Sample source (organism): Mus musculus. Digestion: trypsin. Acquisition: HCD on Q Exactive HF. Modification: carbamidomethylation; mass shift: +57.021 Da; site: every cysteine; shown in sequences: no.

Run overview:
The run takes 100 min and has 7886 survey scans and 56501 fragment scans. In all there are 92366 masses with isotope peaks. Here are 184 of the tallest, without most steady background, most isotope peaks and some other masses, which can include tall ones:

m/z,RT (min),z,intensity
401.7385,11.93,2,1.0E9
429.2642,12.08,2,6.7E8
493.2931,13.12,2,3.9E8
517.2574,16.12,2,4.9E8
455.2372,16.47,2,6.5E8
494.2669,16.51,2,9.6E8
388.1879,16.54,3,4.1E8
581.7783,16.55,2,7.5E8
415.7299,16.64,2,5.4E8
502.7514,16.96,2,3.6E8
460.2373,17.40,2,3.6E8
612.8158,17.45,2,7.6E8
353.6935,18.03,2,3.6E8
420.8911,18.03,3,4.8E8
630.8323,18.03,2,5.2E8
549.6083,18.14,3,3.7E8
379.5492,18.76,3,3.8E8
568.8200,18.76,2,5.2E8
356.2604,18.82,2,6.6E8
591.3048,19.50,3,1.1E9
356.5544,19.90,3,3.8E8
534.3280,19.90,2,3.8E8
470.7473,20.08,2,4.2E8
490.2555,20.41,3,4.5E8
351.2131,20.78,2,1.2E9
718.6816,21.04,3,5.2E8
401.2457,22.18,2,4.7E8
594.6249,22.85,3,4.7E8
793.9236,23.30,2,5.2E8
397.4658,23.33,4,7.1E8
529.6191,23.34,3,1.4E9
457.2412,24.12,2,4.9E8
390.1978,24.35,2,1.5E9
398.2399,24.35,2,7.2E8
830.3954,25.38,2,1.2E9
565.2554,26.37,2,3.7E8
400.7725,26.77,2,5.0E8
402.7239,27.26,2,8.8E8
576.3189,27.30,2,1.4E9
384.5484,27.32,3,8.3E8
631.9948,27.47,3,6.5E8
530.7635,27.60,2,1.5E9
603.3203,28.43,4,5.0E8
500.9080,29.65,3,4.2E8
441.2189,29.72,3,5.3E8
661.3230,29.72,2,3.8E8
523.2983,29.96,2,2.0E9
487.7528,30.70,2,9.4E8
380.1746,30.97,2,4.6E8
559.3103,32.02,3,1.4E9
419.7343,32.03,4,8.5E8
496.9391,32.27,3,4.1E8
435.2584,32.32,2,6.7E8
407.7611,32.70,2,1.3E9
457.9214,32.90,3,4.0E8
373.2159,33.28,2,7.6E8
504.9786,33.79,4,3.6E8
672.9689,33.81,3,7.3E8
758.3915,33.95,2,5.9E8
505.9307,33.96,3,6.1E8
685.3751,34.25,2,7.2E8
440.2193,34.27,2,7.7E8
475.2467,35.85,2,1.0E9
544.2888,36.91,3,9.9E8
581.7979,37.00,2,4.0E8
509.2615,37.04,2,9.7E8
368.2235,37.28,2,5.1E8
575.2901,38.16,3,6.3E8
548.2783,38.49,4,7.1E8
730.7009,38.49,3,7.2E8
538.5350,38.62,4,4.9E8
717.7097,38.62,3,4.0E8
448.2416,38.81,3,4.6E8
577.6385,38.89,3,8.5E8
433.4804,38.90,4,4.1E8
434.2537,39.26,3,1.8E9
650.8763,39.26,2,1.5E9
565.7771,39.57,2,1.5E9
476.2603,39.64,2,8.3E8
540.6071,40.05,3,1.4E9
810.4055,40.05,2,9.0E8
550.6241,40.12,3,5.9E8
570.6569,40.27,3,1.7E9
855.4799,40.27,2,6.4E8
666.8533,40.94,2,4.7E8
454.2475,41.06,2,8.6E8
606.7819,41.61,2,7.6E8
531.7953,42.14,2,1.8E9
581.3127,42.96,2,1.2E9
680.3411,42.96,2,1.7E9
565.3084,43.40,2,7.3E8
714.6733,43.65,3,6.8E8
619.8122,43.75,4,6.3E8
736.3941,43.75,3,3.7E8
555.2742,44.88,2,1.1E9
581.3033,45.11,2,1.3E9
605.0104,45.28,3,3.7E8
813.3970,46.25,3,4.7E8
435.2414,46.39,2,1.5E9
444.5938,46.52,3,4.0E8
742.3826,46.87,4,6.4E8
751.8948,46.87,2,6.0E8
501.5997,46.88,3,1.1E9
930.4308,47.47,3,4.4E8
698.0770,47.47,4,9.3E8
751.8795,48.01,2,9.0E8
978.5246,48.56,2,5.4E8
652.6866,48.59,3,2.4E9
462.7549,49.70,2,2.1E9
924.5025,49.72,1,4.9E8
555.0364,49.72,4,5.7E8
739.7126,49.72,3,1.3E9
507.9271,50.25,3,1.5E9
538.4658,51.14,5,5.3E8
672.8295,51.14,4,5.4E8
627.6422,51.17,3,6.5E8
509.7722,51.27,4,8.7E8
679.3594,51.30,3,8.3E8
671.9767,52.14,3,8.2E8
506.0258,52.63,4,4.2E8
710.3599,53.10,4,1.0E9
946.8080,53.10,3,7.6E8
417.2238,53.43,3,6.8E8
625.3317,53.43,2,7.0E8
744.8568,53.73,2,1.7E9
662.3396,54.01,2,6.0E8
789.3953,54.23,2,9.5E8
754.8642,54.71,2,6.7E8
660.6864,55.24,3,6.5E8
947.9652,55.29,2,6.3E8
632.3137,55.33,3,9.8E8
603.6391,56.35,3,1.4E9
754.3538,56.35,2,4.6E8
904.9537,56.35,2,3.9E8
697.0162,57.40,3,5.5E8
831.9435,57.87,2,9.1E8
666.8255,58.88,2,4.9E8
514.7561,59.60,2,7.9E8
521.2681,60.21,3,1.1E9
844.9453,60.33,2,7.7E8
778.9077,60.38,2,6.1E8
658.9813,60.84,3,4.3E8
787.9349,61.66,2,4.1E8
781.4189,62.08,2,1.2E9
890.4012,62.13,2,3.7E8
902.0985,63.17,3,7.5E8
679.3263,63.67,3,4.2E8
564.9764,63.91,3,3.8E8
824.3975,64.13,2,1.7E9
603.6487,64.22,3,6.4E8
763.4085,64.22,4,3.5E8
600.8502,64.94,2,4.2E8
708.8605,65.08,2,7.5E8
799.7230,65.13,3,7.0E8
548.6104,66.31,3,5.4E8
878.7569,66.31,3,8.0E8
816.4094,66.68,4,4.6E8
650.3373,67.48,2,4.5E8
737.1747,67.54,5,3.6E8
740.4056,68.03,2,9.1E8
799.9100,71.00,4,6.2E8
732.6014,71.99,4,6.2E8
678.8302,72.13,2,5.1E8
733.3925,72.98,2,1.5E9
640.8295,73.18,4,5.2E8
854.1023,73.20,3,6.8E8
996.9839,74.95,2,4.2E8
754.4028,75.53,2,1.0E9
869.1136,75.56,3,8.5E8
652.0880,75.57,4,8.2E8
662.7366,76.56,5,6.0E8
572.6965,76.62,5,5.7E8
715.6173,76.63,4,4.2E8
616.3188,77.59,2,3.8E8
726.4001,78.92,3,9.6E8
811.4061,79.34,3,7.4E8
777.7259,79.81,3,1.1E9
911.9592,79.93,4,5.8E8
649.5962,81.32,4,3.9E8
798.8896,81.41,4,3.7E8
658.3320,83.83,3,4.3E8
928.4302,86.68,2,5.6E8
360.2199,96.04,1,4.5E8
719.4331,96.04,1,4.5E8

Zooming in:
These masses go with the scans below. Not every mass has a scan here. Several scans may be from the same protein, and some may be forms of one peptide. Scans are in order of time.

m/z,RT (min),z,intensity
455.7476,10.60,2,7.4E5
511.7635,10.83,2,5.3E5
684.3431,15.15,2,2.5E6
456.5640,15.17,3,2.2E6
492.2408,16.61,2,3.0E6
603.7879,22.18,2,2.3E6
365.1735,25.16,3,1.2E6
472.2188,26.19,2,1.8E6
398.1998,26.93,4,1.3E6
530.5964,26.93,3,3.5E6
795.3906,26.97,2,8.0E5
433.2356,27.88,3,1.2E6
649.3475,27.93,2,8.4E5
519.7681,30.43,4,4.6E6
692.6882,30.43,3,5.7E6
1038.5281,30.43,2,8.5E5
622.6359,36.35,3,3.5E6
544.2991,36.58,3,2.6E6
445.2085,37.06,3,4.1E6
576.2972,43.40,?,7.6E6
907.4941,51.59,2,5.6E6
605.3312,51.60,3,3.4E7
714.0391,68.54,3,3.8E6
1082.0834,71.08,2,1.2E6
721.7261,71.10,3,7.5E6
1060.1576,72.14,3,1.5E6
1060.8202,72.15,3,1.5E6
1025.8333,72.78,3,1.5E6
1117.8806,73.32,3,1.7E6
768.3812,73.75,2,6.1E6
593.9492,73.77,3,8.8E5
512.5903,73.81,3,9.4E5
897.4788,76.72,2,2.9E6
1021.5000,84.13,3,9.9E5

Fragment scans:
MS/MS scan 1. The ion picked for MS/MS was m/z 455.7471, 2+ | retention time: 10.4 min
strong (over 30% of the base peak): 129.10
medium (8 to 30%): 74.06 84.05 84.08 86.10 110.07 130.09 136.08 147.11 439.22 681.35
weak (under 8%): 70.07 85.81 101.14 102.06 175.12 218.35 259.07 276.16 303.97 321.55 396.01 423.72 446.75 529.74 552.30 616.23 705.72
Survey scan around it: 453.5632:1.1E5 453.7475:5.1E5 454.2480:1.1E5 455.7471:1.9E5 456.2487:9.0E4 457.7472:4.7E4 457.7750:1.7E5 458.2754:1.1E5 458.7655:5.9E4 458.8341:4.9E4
Fragment annotation: 147.11 (y1 +K), 276.16 (y2 +E), 439.22 (y3 +Y), 552.30 (y4 +L), 681.35 (y5 +E), 129.10 (y1-H2O), 130.09 (y1-NH3), 74.06 (a1), 84.05 (imm. E-H2O), 84.08 (imm. K-NH3), 86.10 (imm. L/I), 102.06 (imm. E), 136.08 (imm. Y)
Candidate peptides:
1. TKELYEK	firm, 99%

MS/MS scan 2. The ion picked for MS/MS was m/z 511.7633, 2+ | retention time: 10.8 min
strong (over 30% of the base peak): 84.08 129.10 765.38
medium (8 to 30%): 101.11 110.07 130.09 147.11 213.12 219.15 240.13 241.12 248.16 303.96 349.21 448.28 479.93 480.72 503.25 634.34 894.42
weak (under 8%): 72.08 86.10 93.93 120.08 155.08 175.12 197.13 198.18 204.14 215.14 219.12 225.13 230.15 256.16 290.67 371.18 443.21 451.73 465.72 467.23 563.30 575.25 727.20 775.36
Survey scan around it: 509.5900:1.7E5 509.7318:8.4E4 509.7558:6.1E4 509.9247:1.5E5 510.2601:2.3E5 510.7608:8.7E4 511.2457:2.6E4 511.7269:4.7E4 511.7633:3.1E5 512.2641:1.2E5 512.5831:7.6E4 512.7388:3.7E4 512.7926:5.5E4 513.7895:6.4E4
Fragment annotation: 147.11 (y1 +K), 248.16 (y2 +T), 349.21 (y3 +T), 448.28 (y4 +V), 563.30 (y5 +D), 634.34 (y6 +A), 765.38 (y7 +M), 894.42 (y8 +E), 575.25 (b5), 775.36 (b7 +VT), 129.10 (y1-H2O), 130.09 (y1-NH3), 240.13 (b2-H2O), 241.12 (b2-NH3), 371.18 (b3-H2O), 101.11 (a1), 230.15 (a2), 503.25 (prec-NH3++), 72.08 (imm. V), 84.08 (imm. K-NH3)
Candidate peptides:
1. KEMADVTTK	firm, 99%

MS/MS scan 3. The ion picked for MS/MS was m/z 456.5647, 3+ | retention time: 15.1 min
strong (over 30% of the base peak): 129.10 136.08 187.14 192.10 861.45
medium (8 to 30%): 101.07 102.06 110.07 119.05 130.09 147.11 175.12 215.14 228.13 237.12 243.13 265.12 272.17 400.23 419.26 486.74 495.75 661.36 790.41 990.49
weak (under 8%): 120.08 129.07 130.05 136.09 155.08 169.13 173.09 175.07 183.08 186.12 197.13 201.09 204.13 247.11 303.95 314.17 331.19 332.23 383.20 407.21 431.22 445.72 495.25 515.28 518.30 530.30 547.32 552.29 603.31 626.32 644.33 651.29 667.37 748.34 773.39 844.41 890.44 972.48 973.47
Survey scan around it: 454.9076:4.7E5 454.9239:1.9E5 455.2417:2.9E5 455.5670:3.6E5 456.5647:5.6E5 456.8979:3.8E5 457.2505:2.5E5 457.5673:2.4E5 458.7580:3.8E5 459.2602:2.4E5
Fragment annotation: 147.11 (y1 +K), 332.23 (y3 +GK), 419.26 (y4 +S), 547.32 (y5 +Q), 661.36 (y6 +N), 331.19 (y6++), 790.41 (y7 +E), 861.45 (y8 +A), 431.22 (y8++), 990.49 (y9 +E), 495.75 (y9++), 552.29 (y10++ +I), 265.12 (b2 +YT), 129.10 (y1-H2O), 130.09 (y1-NH3), 530.30 (y5-NH3), 644.33 (y6-NH3), 844.41 (y8-NH3), 972.48 (y9-H2O), 973.47 (y9-NH3), 486.74 (y9-H2O++), 247.11 (b2-H2O), 237.12 (a2), 173.09 (int EA-CO), 183.08 (int EA-H2O), 186.12 (int GK), 187.14 (int TI-CO), 197.13 (int TI-H2O), 201.09 (int EA), 215.14 (int TI), 243.13 (int IE), 314.17 (int IEA), 101.07 (imm. Q), 102.06 (imm. E), 136.08 (imm. Y)
Candidate peptides:
1. YTIEAENQSGKK	firm, 98%

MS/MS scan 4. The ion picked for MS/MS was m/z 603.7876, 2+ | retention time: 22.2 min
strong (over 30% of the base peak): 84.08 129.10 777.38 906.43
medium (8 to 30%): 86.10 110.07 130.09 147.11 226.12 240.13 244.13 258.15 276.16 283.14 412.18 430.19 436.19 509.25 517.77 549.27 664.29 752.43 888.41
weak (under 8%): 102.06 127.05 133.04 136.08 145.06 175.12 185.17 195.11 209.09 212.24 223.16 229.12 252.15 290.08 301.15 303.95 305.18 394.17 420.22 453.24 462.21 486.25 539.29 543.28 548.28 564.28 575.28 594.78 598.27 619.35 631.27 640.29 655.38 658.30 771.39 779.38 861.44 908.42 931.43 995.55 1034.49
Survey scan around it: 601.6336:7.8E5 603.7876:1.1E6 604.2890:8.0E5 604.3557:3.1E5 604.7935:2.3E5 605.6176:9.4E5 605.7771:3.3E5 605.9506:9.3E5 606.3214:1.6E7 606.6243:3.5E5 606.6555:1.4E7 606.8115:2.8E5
Fragment annotation: 147.11 (y1 +K), 276.16 (y2 +E), 436.19 (y3 +C), 549.27 (y4 +L), 664.29 (y5 +D), 777.38 (y6 +L), 906.43 (y7 +E), 517.77 (y8++ +K), 575.28 (y9++ +D), 301.15 (b3 +GDK), 430.19 (b4 +E), 543.28 (b5 +L), 658.30 (b6 +D), 771.39 (b7 +L), 931.43 (b8 +C), 129.10 (y1-H2O), 130.09 (y1-NH3), 258.15 (y2-H2O), 888.41 (y7-H2O), 509.25 (y8-NH3++), 283.14 (b3-H2O), 412.18 (b4-H2O), 145.06 (a2), 594.78 (prec-H2O++), 229.12 (int LD), 244.13 (int DK), 290.08 (int CE), 84.08 (imm. K-NH3), 86.10 (imm. L/I), 102.06 (imm. E), 133.04 (imm. C(cam))
Candidate peptides:
1. GDKELDLCEK	firm, 99%

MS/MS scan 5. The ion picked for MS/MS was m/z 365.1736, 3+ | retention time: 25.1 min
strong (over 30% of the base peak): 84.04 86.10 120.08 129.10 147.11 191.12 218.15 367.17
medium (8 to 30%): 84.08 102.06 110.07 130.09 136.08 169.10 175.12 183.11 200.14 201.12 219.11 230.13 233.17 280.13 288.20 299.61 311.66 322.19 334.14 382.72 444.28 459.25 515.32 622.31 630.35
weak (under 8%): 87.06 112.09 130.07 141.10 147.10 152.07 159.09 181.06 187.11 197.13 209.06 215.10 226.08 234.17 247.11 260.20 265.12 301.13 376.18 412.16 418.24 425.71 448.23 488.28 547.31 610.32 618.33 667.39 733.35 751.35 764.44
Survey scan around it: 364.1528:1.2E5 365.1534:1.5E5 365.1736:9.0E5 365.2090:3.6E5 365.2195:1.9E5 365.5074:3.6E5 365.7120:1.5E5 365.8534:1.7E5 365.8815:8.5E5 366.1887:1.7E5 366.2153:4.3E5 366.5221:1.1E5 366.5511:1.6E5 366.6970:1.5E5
Fragment annotation: 175.12 (y1 +R), 322.19 (y2 +F), 459.25 (y3 +H), 230.13 (y3++), 622.31 (y4 +Y), 311.66 (y4++), 751.35 (y5 +E), 376.18 (y5++), 425.71 (y6++ +V), 733.35 (y5-H2O), 367.17 (y5-H2O++), 226.08 (b2-H2O), 102.06 (a1), 84.04 (imm. E-H2O), 87.06 (imm. N), 110.07 (imm. H), 112.09 (imm. R-NH3), 120.08 (imm. F), 136.08 (imm. Y)
Candidate peptides:
1. ENVEYHFR	firm, 99%

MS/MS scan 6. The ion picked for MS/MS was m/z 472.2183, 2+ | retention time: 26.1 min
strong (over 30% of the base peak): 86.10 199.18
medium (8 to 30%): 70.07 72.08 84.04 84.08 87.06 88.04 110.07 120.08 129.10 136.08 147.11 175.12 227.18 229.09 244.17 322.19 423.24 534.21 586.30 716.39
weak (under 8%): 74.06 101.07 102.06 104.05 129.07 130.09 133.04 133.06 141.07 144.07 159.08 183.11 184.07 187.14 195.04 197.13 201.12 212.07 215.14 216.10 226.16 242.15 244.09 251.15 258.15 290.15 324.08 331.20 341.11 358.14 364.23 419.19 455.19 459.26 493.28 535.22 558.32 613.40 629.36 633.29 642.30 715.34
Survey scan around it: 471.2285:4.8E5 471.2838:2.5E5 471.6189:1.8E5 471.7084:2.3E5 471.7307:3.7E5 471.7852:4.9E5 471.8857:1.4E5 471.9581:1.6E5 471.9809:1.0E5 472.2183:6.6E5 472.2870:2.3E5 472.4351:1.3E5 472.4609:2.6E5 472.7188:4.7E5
Fragment annotation: 175.12 (y1 +R), 322.19 (y2 +F), 423.24 (y3 +T), 586.30 (y4 +Y), 715.34 (y5 +E), 229.09 (b2 +NN), 358.14 (b3 +E), 212.07 (b2-NH3), 341.11 (b3-NH3), 87.06 (a1), 74.06 (imm. T), 84.04 (imm. E-H2O), 102.06 (imm. E), 120.08 (imm. F), 136.08 (imm. Y)
Candidate peptides:
1. NNEYTFR	firm, 99%
Probably co-isolated: LISAVQSPK (2+), giving 147.11 (y1), 227.18 (b2), 244.17 (y2), 331.20 (y3), 459.26 (y4), 558.32 (y5), 629.36 (y6), 716.39 (y7)

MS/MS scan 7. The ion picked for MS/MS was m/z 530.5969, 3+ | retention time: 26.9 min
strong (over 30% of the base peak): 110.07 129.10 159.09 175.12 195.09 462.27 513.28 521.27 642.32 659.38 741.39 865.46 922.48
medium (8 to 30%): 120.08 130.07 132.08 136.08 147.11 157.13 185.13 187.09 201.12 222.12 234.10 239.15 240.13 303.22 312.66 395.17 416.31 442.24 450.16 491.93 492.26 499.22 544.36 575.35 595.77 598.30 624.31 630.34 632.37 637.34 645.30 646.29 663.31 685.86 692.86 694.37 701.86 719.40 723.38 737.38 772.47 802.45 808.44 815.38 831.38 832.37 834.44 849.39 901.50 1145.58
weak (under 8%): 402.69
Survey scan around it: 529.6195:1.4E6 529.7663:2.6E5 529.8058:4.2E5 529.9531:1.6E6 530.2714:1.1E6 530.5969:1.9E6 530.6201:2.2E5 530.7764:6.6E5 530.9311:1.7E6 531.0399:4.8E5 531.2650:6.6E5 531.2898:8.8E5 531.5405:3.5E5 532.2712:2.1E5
Fragment annotation: 147.11 (y1 +K), 442.24 (y4 +GHT), 513.28 (y5 +A), 642.32 (y6 +E), 741.39 (y7 +V), 663.31 (b6), 849.39 (b7 +W), 129.10 (y1-H2O), 624.31 (y6-H2O), 312.66 (y6-H2O++), 723.38 (y7-H2O), 239.15 (b2-H2O), 240.13 (b2-NH3), 499.22 (b5-NH3), 645.30 (b6-H2O), 646.29 (b6-NH3), 831.38 (b7-H2O), 832.37 (b7-NH3), 395.17 (int EAGH), 110.07 (imm. H), 120.08 (imm. F), 159.09 (imm. W)
Candidate peptides:
1. QKGSDFWVEAGHTK	good, 90%
Probably co-isolated: IAEKDEEIDQLKR (3+), giving 175.12 (y1), 185.13 (b2), 303.22 (y2), 544.36 (y4), 659.38 (y5), 772.47 (y6), 815.38 (b7), 1145.58 (y9)

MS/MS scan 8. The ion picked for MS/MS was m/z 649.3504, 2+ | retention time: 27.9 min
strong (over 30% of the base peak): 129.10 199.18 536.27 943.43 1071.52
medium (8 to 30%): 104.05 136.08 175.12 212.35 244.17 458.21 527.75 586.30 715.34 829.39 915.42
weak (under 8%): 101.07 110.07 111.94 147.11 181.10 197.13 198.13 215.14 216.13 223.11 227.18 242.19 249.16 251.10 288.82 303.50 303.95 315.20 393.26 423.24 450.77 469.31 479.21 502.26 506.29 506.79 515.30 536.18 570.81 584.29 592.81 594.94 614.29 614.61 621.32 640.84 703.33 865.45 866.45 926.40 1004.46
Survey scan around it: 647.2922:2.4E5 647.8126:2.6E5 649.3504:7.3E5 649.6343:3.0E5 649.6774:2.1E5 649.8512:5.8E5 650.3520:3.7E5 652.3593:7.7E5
Compared with scan 6, this peptide measures about 354.26 Da heavier. Recurring here: that scan's y1, y3, y4 and y5.
Fragment annotation: 175.12 (y1 +R), 423.24 (y3 +TF), 586.30 (y4 +Y), 715.34 (y5 +E), 829.39 (y6 +N), 943.43 (y7 +N), 1071.52 (y8 +K), 536.27 (y8++), 592.81 (y9++ +I), 227.18 (b2 +LI), 469.31 (b4 +KN), 926.40 (y7-NH3), 527.75 (y8-NH3++), 584.29 (y9-NH3++), 199.18 (a2), 640.84 (prec-NH3++), 242.19 (int IK), 136.08 (imm. Y)
Candidate peptides:
1. LIKNNEYTFR	firm, 99%

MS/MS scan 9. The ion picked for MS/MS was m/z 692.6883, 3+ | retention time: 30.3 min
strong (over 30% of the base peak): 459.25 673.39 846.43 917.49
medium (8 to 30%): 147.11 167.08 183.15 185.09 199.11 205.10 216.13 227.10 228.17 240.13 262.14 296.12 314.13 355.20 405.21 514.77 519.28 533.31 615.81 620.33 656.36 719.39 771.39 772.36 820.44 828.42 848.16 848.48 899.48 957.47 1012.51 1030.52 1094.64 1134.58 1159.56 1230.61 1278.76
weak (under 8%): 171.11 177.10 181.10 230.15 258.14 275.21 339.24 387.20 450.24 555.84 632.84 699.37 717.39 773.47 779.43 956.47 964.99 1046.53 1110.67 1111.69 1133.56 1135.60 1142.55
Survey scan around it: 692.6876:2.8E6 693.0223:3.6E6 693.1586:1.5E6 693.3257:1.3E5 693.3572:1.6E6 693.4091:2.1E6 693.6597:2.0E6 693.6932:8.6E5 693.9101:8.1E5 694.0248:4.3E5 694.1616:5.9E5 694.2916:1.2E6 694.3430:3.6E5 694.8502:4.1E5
Fragment annotation: 147.11 (y1 +K), 262.14 (y2 +D), 519.28 (y4 +KE), 620.33 (y5 +T), 719.39 (y6 +V), 820.44 (y7 +T), 917.49 (y8 +P), 459.25 (y8++), 1046.53 (y9 +E), 1133.56 (y10 +S), 1230.61 (y11 +P), 615.81 (y11++), 964.99 (y18++), 205.10 (b2 +FG), 405.21 (b4 +LS), 533.31 (b5 +K), 717.39 (b7 +PS), 846.43 (b8 +E), 1030.52 (b10 +PS), 1159.56 (b11 +E), 899.48 (y8-H2O), 450.24 (y8-H2O++), 514.77 (y9-H2O++), 387.20 (b4-H2O), 828.42 (b8-H2O), 1012.51 (b10-H2O), 956.47 (b18-H2O++), 177.10 (a2), 167.08 (int PS-H2O), 171.11 (int GL), 181.10 (int PT-H2O), 185.09 (int PS), 199.11 (int PT), 216.13 (int SK), 227.10 (int EP), 230.15 (int TK), 240.13 (int KE-H2O), 258.14 (int KE), 296.12 (int PSE-H2O), 314.13 (int PSE), 656.36 (int PTVTKE)
Candidate peptides:
1. FGLSKPSEPSEPTVTKEDK	firm, 99%

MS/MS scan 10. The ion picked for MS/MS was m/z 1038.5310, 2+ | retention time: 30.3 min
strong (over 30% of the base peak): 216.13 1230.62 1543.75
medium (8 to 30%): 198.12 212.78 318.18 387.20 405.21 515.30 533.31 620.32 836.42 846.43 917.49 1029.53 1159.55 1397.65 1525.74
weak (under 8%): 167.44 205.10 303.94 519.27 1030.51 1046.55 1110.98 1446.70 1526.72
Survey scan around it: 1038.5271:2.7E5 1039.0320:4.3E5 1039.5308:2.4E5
Same neutral mass as scan 9, in a different charge state and at about the same time. The peaks in common include that scan's b8, b10, b11, y4, y5, y8, y9 and y11.
Fragment annotation: 519.27 (y4), 620.32 (y5 +T), 917.49 (y8 +PTV), 1046.55 (y9 +E), 1230.62 (y11 +PS), 1446.70 (y13 +SE), 1543.75 (y14 +P), 836.42 (y15++ +K), 205.10 (b2 +FG), 318.18 (b3 +L), 405.21 (b4 +S), 533.31 (b5 +K), 846.43 (b8 +PSE), 1030.51 (b10 +PS), 1159.55 (b11 +E), 1525.74 (y14-H2O), 1526.72 (y14-NH3), 387.20 (b4-H2O), 515.30 (b5-H2O), 1029.53 (prec-H2O++), 198.12 (int SK-H2O), 216.13 (int SK)
Candidate peptides:
1. FGLSKPSEPSEPTVTKEDK	firm, 99%

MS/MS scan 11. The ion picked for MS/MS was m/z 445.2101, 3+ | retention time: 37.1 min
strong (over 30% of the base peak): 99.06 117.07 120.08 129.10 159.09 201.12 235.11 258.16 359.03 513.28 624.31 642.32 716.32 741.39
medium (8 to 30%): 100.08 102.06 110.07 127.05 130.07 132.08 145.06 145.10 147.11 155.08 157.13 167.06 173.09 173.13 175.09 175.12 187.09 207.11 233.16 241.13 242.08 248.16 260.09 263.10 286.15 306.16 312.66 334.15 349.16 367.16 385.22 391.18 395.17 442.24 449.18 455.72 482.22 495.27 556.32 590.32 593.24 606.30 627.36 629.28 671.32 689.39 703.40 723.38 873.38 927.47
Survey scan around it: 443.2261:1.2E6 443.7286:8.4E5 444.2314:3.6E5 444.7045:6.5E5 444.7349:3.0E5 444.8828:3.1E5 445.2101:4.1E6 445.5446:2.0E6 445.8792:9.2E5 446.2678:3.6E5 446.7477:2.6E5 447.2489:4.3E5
Compared with scan 7, the neutral mass is about 256.16 Da lighter. The peaks in common include that scan's y1, y4, y5, y6 and y7. Shifted by that mass: scan 7's b7 to 593.24 (b5 here).
Fragment annotation: 147.11 (y1 +K), 248.16 (y2 +T), 385.22 (y3 +H), 442.24 (y4 +G), 513.28 (y5 +A), 642.32 (y6 +E), 741.39 (y7 +V), 927.47 (y8 +W), 145.06 (b2 +GS), 260.09 (b3 +D), 593.24 (b5 +FW), 129.10 (y1-H2O), 495.27 (y5-H2O), 624.31 (y6-H2O), 312.66 (y6-H2O++), 723.38 (y7-H2O), 455.72 (y8-NH3++), 127.05 (b2-H2O), 242.08 (b3-H2O), 117.07 (a2), 235.11 (int DF-CO), 258.16 (int WV-CO), 263.10 (int DF), 286.15 (int WV), 306.16 (int FW-CO), 334.15 (int FW), 395.17 (int EAGH), 449.18 (int DFW), 102.06 (imm. E), 110.07 (imm. H), 120.08 (imm. F), 159.09 (imm. W)
Candidate peptides:
1. GSDFWVEAGHTK	firm, 99%

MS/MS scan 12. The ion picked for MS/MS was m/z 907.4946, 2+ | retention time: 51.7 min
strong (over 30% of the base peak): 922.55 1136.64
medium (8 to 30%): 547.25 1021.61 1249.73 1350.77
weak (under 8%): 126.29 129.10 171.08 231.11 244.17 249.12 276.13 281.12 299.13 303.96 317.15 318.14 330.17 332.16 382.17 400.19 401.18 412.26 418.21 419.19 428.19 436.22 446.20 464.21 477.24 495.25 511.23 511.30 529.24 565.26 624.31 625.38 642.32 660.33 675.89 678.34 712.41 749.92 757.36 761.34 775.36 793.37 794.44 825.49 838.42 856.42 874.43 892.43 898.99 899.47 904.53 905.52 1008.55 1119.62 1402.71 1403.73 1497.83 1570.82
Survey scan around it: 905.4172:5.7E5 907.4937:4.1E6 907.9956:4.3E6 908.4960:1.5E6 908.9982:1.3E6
Fragment annotation: 244.17 (y2 +PK), 412.26 (y4 +PA), 625.38 (y6 +GR), 712.41 (y7 +S), 825.49 (y8 +I), 922.55 (y9 +P), 1021.61 (y10 +V), 511.30 (y10++), 1136.64 (y11 +D), 1249.73 (y12 +I), 1350.77 (y13 +T), 675.89 (y13++), 1497.83 (y14 +F), 317.15 (b4), 464.21 (b5 +F), 565.26 (b6 +T), 678.34 (b7 +I), 793.37 (b8 +D), 892.43 (b9 +V), 1402.71 (b14), 1570.82 (b16 +PA), 129.10 (y1-H2O), 904.53 (y9-H2O), 905.52 (y9-NH3), 1119.62 (y11-NH3), 299.13 (b4-H2O), 446.20 (b5-H2O), 547.25 (b6-H2O), 660.33 (b7-H2O), 775.36 (b8-H2O), 874.43 (b9-H2O), 436.22 (a5), 898.99 (prec-NH3++), 231.11 (int TF-H2O), 249.12 (int TF), 330.17 (int TID), 477.24 (int FTID)
Candidate peptides:
1. AGSTFTIDVPISGRPAPK	firm, 99%

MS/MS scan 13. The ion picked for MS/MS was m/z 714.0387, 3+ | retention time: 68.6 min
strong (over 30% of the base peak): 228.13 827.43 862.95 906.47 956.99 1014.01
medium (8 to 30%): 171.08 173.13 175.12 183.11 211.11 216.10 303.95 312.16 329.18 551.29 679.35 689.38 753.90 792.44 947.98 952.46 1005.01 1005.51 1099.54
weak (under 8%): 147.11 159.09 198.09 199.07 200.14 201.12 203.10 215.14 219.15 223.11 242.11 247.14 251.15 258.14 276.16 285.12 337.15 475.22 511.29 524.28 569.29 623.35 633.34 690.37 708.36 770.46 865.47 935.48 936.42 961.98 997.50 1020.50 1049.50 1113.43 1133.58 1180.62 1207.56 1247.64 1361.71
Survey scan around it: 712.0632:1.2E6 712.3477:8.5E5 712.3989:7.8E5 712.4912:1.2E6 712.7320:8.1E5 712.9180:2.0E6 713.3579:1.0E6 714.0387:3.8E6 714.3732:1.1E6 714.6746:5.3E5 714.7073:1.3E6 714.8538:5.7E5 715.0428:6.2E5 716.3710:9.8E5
Fragment annotation: 175.12 (y1 +R), 524.28 (y4 +SYV), 623.35 (y5 +V), 865.47 (y7 +EI), 511.29 (y8++ +R), 689.38 (y11++ +LNE), 753.90 (y12++ +E), 827.43 (y13++ +F), 862.95 (y14++ +A), 906.47 (y15++ +S), 956.99 (y16++ +T), 1014.01 (y17++ +N), 228.13 (b2 +IN), 329.18 (b3 +T), 1247.64 (y10-NH3), 947.98 (y16-H2O++), 1005.01 (y17-H2O++), 211.11 (b2-NH3), 312.16 (b3-NH3), 200.14 (a2), 708.36 (prec-NH3+++), 198.09 (int NT-H2O), 216.10 (int NT), 1005.51 (y17-H2O++ isotope)
Candidate peptides:
1. INTSAFELNEREIVSYVR	firm, 99%
Probably co-isolated: ESIFCIQYNVR (2+), giving 551.29 (y4), 679.35 (y5), 792.44 (y6), 952.46 (y7), 1099.54 (y8)

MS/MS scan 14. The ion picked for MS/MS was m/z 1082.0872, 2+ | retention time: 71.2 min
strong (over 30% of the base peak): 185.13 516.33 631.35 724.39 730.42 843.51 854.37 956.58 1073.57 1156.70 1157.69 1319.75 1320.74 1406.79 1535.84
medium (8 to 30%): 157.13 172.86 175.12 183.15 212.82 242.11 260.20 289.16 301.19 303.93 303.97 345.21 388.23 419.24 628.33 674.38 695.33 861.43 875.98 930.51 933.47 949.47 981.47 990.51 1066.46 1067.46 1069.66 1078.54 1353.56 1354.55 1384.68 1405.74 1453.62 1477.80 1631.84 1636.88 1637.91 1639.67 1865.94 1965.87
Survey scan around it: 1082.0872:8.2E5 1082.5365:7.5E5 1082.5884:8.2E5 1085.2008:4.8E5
Fragment annotation: 175.12 (y1 +R), 289.16 (y2 +N), 388.23 (y3 +V), 516.33 (y4 +K), 631.35 (y5 +D), 730.42 (y6 +V), 843.51 (y7 +I), 956.58 (y8 +L), 1069.66 (y9 +L), 1156.70 (y10 +S), 1319.75 (y11 +Y), 1406.79 (y12 +S), 1535.84 (y13 +E), 1636.88 (y14 +T), 875.98 (y15++ +N), 1865.94 (y16 +D), 933.47 (y16++), 185.13 (b2 +AI), 628.33 (b6), 157.13 (a2), 1073.57 (prec-NH3++)
Candidate peptides:
1. AIIDNTESYSLLIVDKVNR	firm, 99%

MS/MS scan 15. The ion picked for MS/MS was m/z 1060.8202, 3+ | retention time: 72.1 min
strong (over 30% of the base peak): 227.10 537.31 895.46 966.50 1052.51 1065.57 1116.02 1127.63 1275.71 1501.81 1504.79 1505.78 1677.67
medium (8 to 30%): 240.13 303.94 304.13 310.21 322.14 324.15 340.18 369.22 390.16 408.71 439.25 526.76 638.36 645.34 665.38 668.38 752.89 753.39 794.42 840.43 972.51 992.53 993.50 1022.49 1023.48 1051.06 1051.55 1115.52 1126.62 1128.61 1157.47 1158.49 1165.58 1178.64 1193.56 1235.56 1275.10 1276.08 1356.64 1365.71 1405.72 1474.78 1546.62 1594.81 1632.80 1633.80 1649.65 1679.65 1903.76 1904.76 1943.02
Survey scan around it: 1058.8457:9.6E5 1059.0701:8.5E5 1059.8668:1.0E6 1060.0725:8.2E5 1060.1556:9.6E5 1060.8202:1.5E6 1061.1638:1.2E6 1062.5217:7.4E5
Fragment annotation: 369.22 (y3 +PPR), 537.31 (y5 +PA), 665.38 (y6 +Q), 794.42 (y7 +E), 895.46 (y8 +T), 966.50 (y9 +A), 1065.57 (y10 +V), 1275.71 (y12 +PI), 638.36 (y12++), 1501.81 (y14 +PE), 1023.48 (y18++), 1276.08 (y23++), 1679.65 (b15), 240.13 (b3-H2O), 310.21 (int PIV), 340.18 (int EPI), 390.16 (int EPY), 439.25 (int EPIV)
Candidate peptides:
1. VSAENEYGVGEPYEMPEPIVATEQPAPPR with an aluminium ion in place of three protons (+23.958 Da); the site is not settled	tentative, 40%

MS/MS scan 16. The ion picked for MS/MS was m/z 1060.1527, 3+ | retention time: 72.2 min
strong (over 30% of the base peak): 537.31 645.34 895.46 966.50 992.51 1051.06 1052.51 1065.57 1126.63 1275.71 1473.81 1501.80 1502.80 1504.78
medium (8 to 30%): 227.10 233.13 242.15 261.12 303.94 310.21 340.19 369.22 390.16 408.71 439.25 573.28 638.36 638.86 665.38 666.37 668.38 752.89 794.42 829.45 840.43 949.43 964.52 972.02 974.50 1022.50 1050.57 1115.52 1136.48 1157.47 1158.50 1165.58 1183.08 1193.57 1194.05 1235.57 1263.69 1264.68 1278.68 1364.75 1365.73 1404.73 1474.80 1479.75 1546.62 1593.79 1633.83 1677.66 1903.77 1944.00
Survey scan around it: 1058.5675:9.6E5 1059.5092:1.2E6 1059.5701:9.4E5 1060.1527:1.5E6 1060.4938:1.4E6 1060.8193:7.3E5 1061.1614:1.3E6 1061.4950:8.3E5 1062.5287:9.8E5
Fragment annotation: 369.22 (y3 +PPR), 537.31 (y5 +PA), 665.38 (y6 +Q), 794.42 (y7 +E), 895.46 (y8 +T), 966.50 (y9 +A), 1065.57 (y10 +V), 1275.71 (y12 +PI), 638.36 (y12++), 1404.73 (y13 +E), 1501.80 (y14 +P), 1022.50 (y18++), 1115.52 (y20++ +GE), 1193.57 (y22++ +GV), 949.43 (b9), 1546.62 (b14), 1677.66 (b15 +M), 1903.77 (b17 +PE), 310.21 (int PIV), 340.19 (int EPI), 390.16 (int EPY), 439.25 (int EPIV), 638.86 (y12++ isotope), 1502.80 (y14 isotope)
Candidate peptides:
1. VSAENEYGVGEPYEMPEPIVATEQPAPPR, carrying a sodium ion in place of a proton (+21.982 Da) at an undetermined site	good, 90%

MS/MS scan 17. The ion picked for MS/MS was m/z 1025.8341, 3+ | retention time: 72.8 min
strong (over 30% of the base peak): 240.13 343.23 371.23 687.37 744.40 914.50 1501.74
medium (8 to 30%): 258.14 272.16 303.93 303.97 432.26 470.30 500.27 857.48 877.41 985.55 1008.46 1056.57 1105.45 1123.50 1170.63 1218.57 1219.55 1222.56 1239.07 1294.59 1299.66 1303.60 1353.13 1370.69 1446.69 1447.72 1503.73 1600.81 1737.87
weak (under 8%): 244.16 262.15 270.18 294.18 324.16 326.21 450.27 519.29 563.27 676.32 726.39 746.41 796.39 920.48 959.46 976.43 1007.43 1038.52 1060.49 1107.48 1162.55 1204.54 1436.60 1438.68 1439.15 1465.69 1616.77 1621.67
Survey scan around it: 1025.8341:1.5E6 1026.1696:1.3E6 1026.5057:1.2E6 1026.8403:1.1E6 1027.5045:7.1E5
Fragment annotation: 262.15 (y2 +SR), 432.26 (y4 +GI), 519.29 (y5 +S), 687.37 (y7 +PA), 744.40 (y8 +G), 857.48 (y9 +I), 914.50 (y10 +G), 985.55 (y11 +A), 1056.57 (y12 +A), 1170.63 (y13 +N), 1299.66 (y14 +E), 1370.69 (y15 +A), 1501.74 (y16 +M), 1600.81 (y17 +V), 1737.87 (y18 +H), 1239.07 (y24++), 1303.60 (y25++ +E), 1353.13 (y26++ +V), 258.14 (b3 +VTG), 371.23 (b4 +L), 470.30 (b5 +V), 726.39 (y8-H2O), 1294.59 (y25-H2O++), 240.13 (b3-H2O), 343.23 (a4), 270.18 (int GLV), 272.16 (int TGL)
Candidate peptides:
1. VTGLVEGNEYEFHVMAENAAGIGPASGISR	firm, 99%

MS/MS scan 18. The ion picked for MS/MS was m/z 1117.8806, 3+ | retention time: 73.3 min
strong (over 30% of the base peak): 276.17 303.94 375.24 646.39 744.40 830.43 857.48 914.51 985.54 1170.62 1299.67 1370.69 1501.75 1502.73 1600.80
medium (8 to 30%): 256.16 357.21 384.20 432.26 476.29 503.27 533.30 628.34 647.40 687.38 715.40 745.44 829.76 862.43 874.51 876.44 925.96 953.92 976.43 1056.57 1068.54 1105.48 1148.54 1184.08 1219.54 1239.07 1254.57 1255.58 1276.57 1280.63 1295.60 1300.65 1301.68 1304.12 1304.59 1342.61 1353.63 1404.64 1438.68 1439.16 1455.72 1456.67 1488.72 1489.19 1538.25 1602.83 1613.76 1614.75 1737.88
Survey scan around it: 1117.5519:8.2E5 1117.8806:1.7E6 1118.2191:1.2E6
Against scan 17, this peptide measures about 276.14 Da heavier. Recurring here: that scan's y11, y12, y13, y14, y15, y16, y17 and y18.
Fragment annotation: 432.26 (y4), 687.38 (y7 +PAS), 744.40 (y8 +G), 857.48 (y9 +I), 914.51 (y10 +G), 985.54 (y11 +A), 1056.57 (y12 +A), 1170.62 (y13 +N), 1299.67 (y14 +E), 1370.69 (y15 +A), 1501.75 (y16 +M), 1600.80 (y17 +V), 1737.88 (y18 +H), 1304.12 (y25++), 1353.63 (y26++ +V), 1438.68 (y28++ +GL), 276.17 (b2 +FK), 375.24 (b3 +V), 476.29 (b4 +T), 533.30 (b5 +G), 646.39 (b6 +L), 874.51 (b8 +VE), 1614.75 (b14), 925.96 (b16++ +HV), 1148.54 (b20++), 1489.19 (b29++), 1239.07 (b23-H2O++), 1295.60 (b24-H2O++)
Candidate peptides:
1. FKVTGLVEGN[+0.9840]EYEFHVMAENAAGIGPASGISR	fair, 80%

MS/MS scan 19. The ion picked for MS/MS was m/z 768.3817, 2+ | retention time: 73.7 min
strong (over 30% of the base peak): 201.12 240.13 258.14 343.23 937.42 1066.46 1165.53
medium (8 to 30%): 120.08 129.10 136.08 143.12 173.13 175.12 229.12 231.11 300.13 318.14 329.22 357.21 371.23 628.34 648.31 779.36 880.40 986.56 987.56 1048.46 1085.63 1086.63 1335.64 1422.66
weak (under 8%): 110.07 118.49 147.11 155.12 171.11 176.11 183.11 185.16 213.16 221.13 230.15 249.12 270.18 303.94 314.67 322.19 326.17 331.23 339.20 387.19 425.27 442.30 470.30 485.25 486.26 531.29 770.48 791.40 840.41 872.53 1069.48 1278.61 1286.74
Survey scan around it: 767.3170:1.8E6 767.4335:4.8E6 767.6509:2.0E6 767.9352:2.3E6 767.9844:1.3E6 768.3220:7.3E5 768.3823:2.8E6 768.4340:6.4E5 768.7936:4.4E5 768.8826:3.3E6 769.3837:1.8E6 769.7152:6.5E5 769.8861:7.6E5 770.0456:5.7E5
Fragment annotation: 175.12 (y1 +R), 322.19 (y2 +F), 485.25 (y3 +Y), 648.31 (y4 +Y), 779.36 (y5 +M), 880.40 (y6 +T), 937.42 (y7 +G), 1066.46 (y8 +E), 1165.53 (y9 +V), 1278.61 (y10 +L), 1335.64 (y11 +G), 1422.66 (y12 +S), 201.12 (b2 +IS), 258.14 (b3 +G), 371.23 (b4 +L), 470.30 (b5 +V), 1048.46 (y8-H2O), 183.11 (b2-H2O), 240.13 (b3-H2O), 173.13 (a2), 230.15 (a3), 343.23 (a4), 442.30 (a5), 143.12 (int GL-CO), 171.11 (int GL), 185.16 (int LV-CO), 213.16 (int LV), 229.12 (int VE), 270.18 (int GLV), 357.21 (int SGLV), 387.19 (int VEGT), 120.08 (imm. F), 136.08 (imm. Y)
Candidate peptides:
1. ISGLVEGTMYYFR	firm, 99%

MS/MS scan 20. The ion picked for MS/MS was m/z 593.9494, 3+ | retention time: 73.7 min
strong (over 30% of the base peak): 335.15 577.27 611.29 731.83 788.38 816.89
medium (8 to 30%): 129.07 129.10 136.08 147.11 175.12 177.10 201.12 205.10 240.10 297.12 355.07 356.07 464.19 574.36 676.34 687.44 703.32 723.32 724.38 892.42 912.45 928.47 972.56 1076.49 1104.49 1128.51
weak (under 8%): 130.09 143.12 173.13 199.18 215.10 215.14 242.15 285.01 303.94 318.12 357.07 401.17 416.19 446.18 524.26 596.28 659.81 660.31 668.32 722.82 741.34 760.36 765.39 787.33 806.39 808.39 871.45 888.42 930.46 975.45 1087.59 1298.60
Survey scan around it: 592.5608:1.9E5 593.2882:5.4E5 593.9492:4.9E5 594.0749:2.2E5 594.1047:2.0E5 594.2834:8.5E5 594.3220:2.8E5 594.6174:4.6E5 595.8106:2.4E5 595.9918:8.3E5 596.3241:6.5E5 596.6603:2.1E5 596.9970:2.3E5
Fragment annotation: none
Candidate peptides: no peptide assigned

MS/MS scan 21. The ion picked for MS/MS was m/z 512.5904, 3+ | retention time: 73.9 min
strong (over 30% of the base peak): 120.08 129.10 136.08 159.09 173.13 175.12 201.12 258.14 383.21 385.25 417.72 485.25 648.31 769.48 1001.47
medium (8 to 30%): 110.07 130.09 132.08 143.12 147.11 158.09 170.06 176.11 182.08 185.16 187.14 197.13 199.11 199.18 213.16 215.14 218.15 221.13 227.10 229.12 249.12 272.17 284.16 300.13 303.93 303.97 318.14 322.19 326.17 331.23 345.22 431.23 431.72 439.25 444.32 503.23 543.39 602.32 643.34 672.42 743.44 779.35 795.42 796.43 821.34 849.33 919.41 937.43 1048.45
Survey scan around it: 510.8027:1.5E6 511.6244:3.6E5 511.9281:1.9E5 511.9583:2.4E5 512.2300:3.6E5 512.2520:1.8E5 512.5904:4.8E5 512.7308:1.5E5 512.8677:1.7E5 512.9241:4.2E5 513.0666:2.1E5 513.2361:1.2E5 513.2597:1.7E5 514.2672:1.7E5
Same neutral mass as scan 19, in a different charge state and at about the same time. Recurring here: scan 19's b2, b3, y1, y2, y3, y4, y5 and y7.
Fragment annotation: 175.12 (y1 +R), 322.19 (y2 +F), 485.25 (y3 +Y), 648.31 (y4 +Y), 779.35 (y5 +M), 937.43 (y7 +GT), 201.12 (b2 +IS), 258.14 (b3 +G), 158.09 (y1-NH3), 919.41 (y7-H2O), 1048.45 (y8-H2O), 173.13 (a2), 120.08 (imm. F), 136.08 (imm. Y)
Candidate peptides:
1. ISGLVEGTMYYFR	firm, 99%

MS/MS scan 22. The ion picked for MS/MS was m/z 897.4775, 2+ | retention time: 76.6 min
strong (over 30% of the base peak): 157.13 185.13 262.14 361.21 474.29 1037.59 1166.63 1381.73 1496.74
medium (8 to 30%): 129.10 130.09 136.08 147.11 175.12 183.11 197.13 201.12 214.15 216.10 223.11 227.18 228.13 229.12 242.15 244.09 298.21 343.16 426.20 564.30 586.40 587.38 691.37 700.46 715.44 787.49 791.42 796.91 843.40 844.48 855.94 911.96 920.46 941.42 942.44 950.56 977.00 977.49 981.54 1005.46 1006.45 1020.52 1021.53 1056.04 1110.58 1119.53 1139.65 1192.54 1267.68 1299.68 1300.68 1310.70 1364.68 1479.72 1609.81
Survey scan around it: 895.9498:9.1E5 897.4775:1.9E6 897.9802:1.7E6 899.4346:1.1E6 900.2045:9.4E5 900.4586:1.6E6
Relative to scan 14, the neutral mass is about 369.22 Da lighter. The peaks in common include that scan's b2. Moved by the same mass: that scan's y6 to 361.21 (y3 here), y7 to 474.29 (y4 here), y10 to 787.49 (y7 here), y12 to 1037.59 (y9 here), y13 to 1166.63 (y10 here).
Fragment annotation: 147.11 (y1 +K), 262.14 (y2 +D), 361.21 (y3 +V), 474.29 (y4 +I), 587.38 (y5 +L), 700.46 (y6 +L), 787.49 (y7 +S), 950.56 (y8 +Y), 1037.59 (y9 +S), 1166.63 (y10 +E), 1267.68 (y11 +T), 1381.73 (y12 +N), 1496.74 (y13 +D), 185.13 (b2 +AI), 298.21 (b3 +I), 129.10 (y1-H2O), 130.09 (y1-NH3), 1364.68 (y12-NH3), 1479.72 (y13-NH3), 796.91 (y14-NH3++), 157.13 (a2), 183.11 (int SL-H2O), 201.12 (int SL), 216.10 (int NT), 227.18 (int II), 229.12 (int ID), 343.16 (int IDN), 136.08 (imm. Y)
Candidate peptides:
1. AIIDNTESYSLLIVDK	firm, 99%

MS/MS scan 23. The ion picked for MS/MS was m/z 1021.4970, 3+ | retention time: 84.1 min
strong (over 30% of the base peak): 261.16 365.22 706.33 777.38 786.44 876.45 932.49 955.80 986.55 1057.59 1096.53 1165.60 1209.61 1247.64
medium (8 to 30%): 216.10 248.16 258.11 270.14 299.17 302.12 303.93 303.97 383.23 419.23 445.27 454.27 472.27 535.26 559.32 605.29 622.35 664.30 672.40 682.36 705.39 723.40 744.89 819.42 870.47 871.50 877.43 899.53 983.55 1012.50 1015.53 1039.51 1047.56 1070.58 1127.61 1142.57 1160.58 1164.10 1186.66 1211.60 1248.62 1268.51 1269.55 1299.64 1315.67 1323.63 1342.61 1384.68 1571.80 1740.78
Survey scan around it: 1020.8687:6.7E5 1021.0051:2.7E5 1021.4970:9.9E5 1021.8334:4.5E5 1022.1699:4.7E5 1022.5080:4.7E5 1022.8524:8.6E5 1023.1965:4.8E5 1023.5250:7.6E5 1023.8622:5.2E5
Fragment annotation: 535.26 (y4), 664.30 (y5 +E), 777.38 (y6 +L), 876.45 (y7 +V), 1039.51 (y8 +Y), 1096.53 (y9 +G), 1209.61 (y10 +I), 472.27 (b5), 270.14 (b3-H2O), 383.23 (b4-H2O), 454.27 (b5-H2O), 870.47 (b8-NH3), 1384.68 (b25-H2O++), 216.10 (int GGT)
Candidate peptides:
1. SISLAWTKPM[+15.9949]YDGGTDIIGYVLEMQEK isolated at M+1	good, 85%

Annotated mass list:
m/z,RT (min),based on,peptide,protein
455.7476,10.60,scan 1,TKELYEK,Ttn
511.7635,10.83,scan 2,KEMADVTTK,Ttn
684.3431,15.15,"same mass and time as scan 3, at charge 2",YTIEAENQSGKK,Ttn
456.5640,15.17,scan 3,YTIEAENQSGKK,Ttn
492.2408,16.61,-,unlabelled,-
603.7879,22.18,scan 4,GDKELDLCEK,Ttn
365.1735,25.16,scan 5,ENVEYHFR,Ttn
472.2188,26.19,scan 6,NNEYTFR,Ttn
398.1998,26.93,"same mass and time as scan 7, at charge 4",QKGSDFWVEAGHTK,Ttn
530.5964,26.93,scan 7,QKGSDFWVEAGHTK,Ttn
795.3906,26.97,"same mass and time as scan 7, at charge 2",QKGSDFWVEAGHTK,Ttn
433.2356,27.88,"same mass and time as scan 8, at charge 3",LIKNNEYTFR,Ttn
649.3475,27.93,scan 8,LIKNNEYTFR,Ttn
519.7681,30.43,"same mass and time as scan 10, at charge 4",FGLSKPSEPSEPTVTKEDK,Ttn
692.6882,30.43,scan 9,FGLSKPSEPSEPTVTKEDK,Ttn
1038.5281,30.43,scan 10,FGLSKPSEPSEPTVTKEDK,Ttn
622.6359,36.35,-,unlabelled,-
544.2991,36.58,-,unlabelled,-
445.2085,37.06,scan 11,GSDFWVEAGHTK,Ttn
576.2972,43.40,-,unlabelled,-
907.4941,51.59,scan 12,AGSTFTIDVPISGRPAPK,Ttn
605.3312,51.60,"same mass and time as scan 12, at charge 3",AGSTFTIDVPISGRPAPK,Ttn
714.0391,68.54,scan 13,INTSAFELNEREIVSYVR,Ttn
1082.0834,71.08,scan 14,AIIDNTESYSLLIVDKVNR,Ttn
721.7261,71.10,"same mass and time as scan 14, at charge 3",AIIDNTESYSLLIVDKVNR,Ttn
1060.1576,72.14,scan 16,"VSAENEYGVGEPYEMPEPIVATEQPAPPR plus a sodium ion in place of a proton (+21.982 Da), site not determined",Ttn
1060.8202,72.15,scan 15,VSAENEYGVGEPYEMPEPIVATEQPAPPR + an aluminium ion in place of three protons (+23.958 Da) (site open) (only a guess),"Ttn, if the peptide is right"
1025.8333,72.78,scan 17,VTGLVEGNEYEFHVMAENAAGIGPASGISR,Ttn
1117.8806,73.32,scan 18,FKVTGLVEGN[+0.9840]EYEFHVMAENAAGIGPASGISR (uncertain),"Ttn, if the peptide is right"
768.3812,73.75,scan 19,ISGLVEGTMYYFR,Ttn
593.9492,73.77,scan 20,unlabelled,-
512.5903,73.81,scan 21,ISGLVEGTMYYFR,Ttn
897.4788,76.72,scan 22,AIIDNTESYSLLIVDK,Ttn
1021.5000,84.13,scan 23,SISLAWTKPM[+15.9949]YDGGTDIIGYVLEMQEK isolated at M+1,Ttn

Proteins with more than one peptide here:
- Scans 1, 2, 3, 4, 5, 6, 7, 8, 9, 10, 11, 12, 13, 14, 16, 17, 19, 21, 22 and 23: 18 peptides of Titin (Ttn, A2ASS6). These scans cover residues 30003-30032, 30311-30339, 30375-30388, 30450-30467, 30873-30882, 30993-31002, 31146-31172, 31280-31298, 31304-31315, 31387-31399, 32083-32090, 32326-32334, 32989-33007, 33033-33039 and 33125-33142 of its 35213 residues. Scans 15 and 18 may belong here too.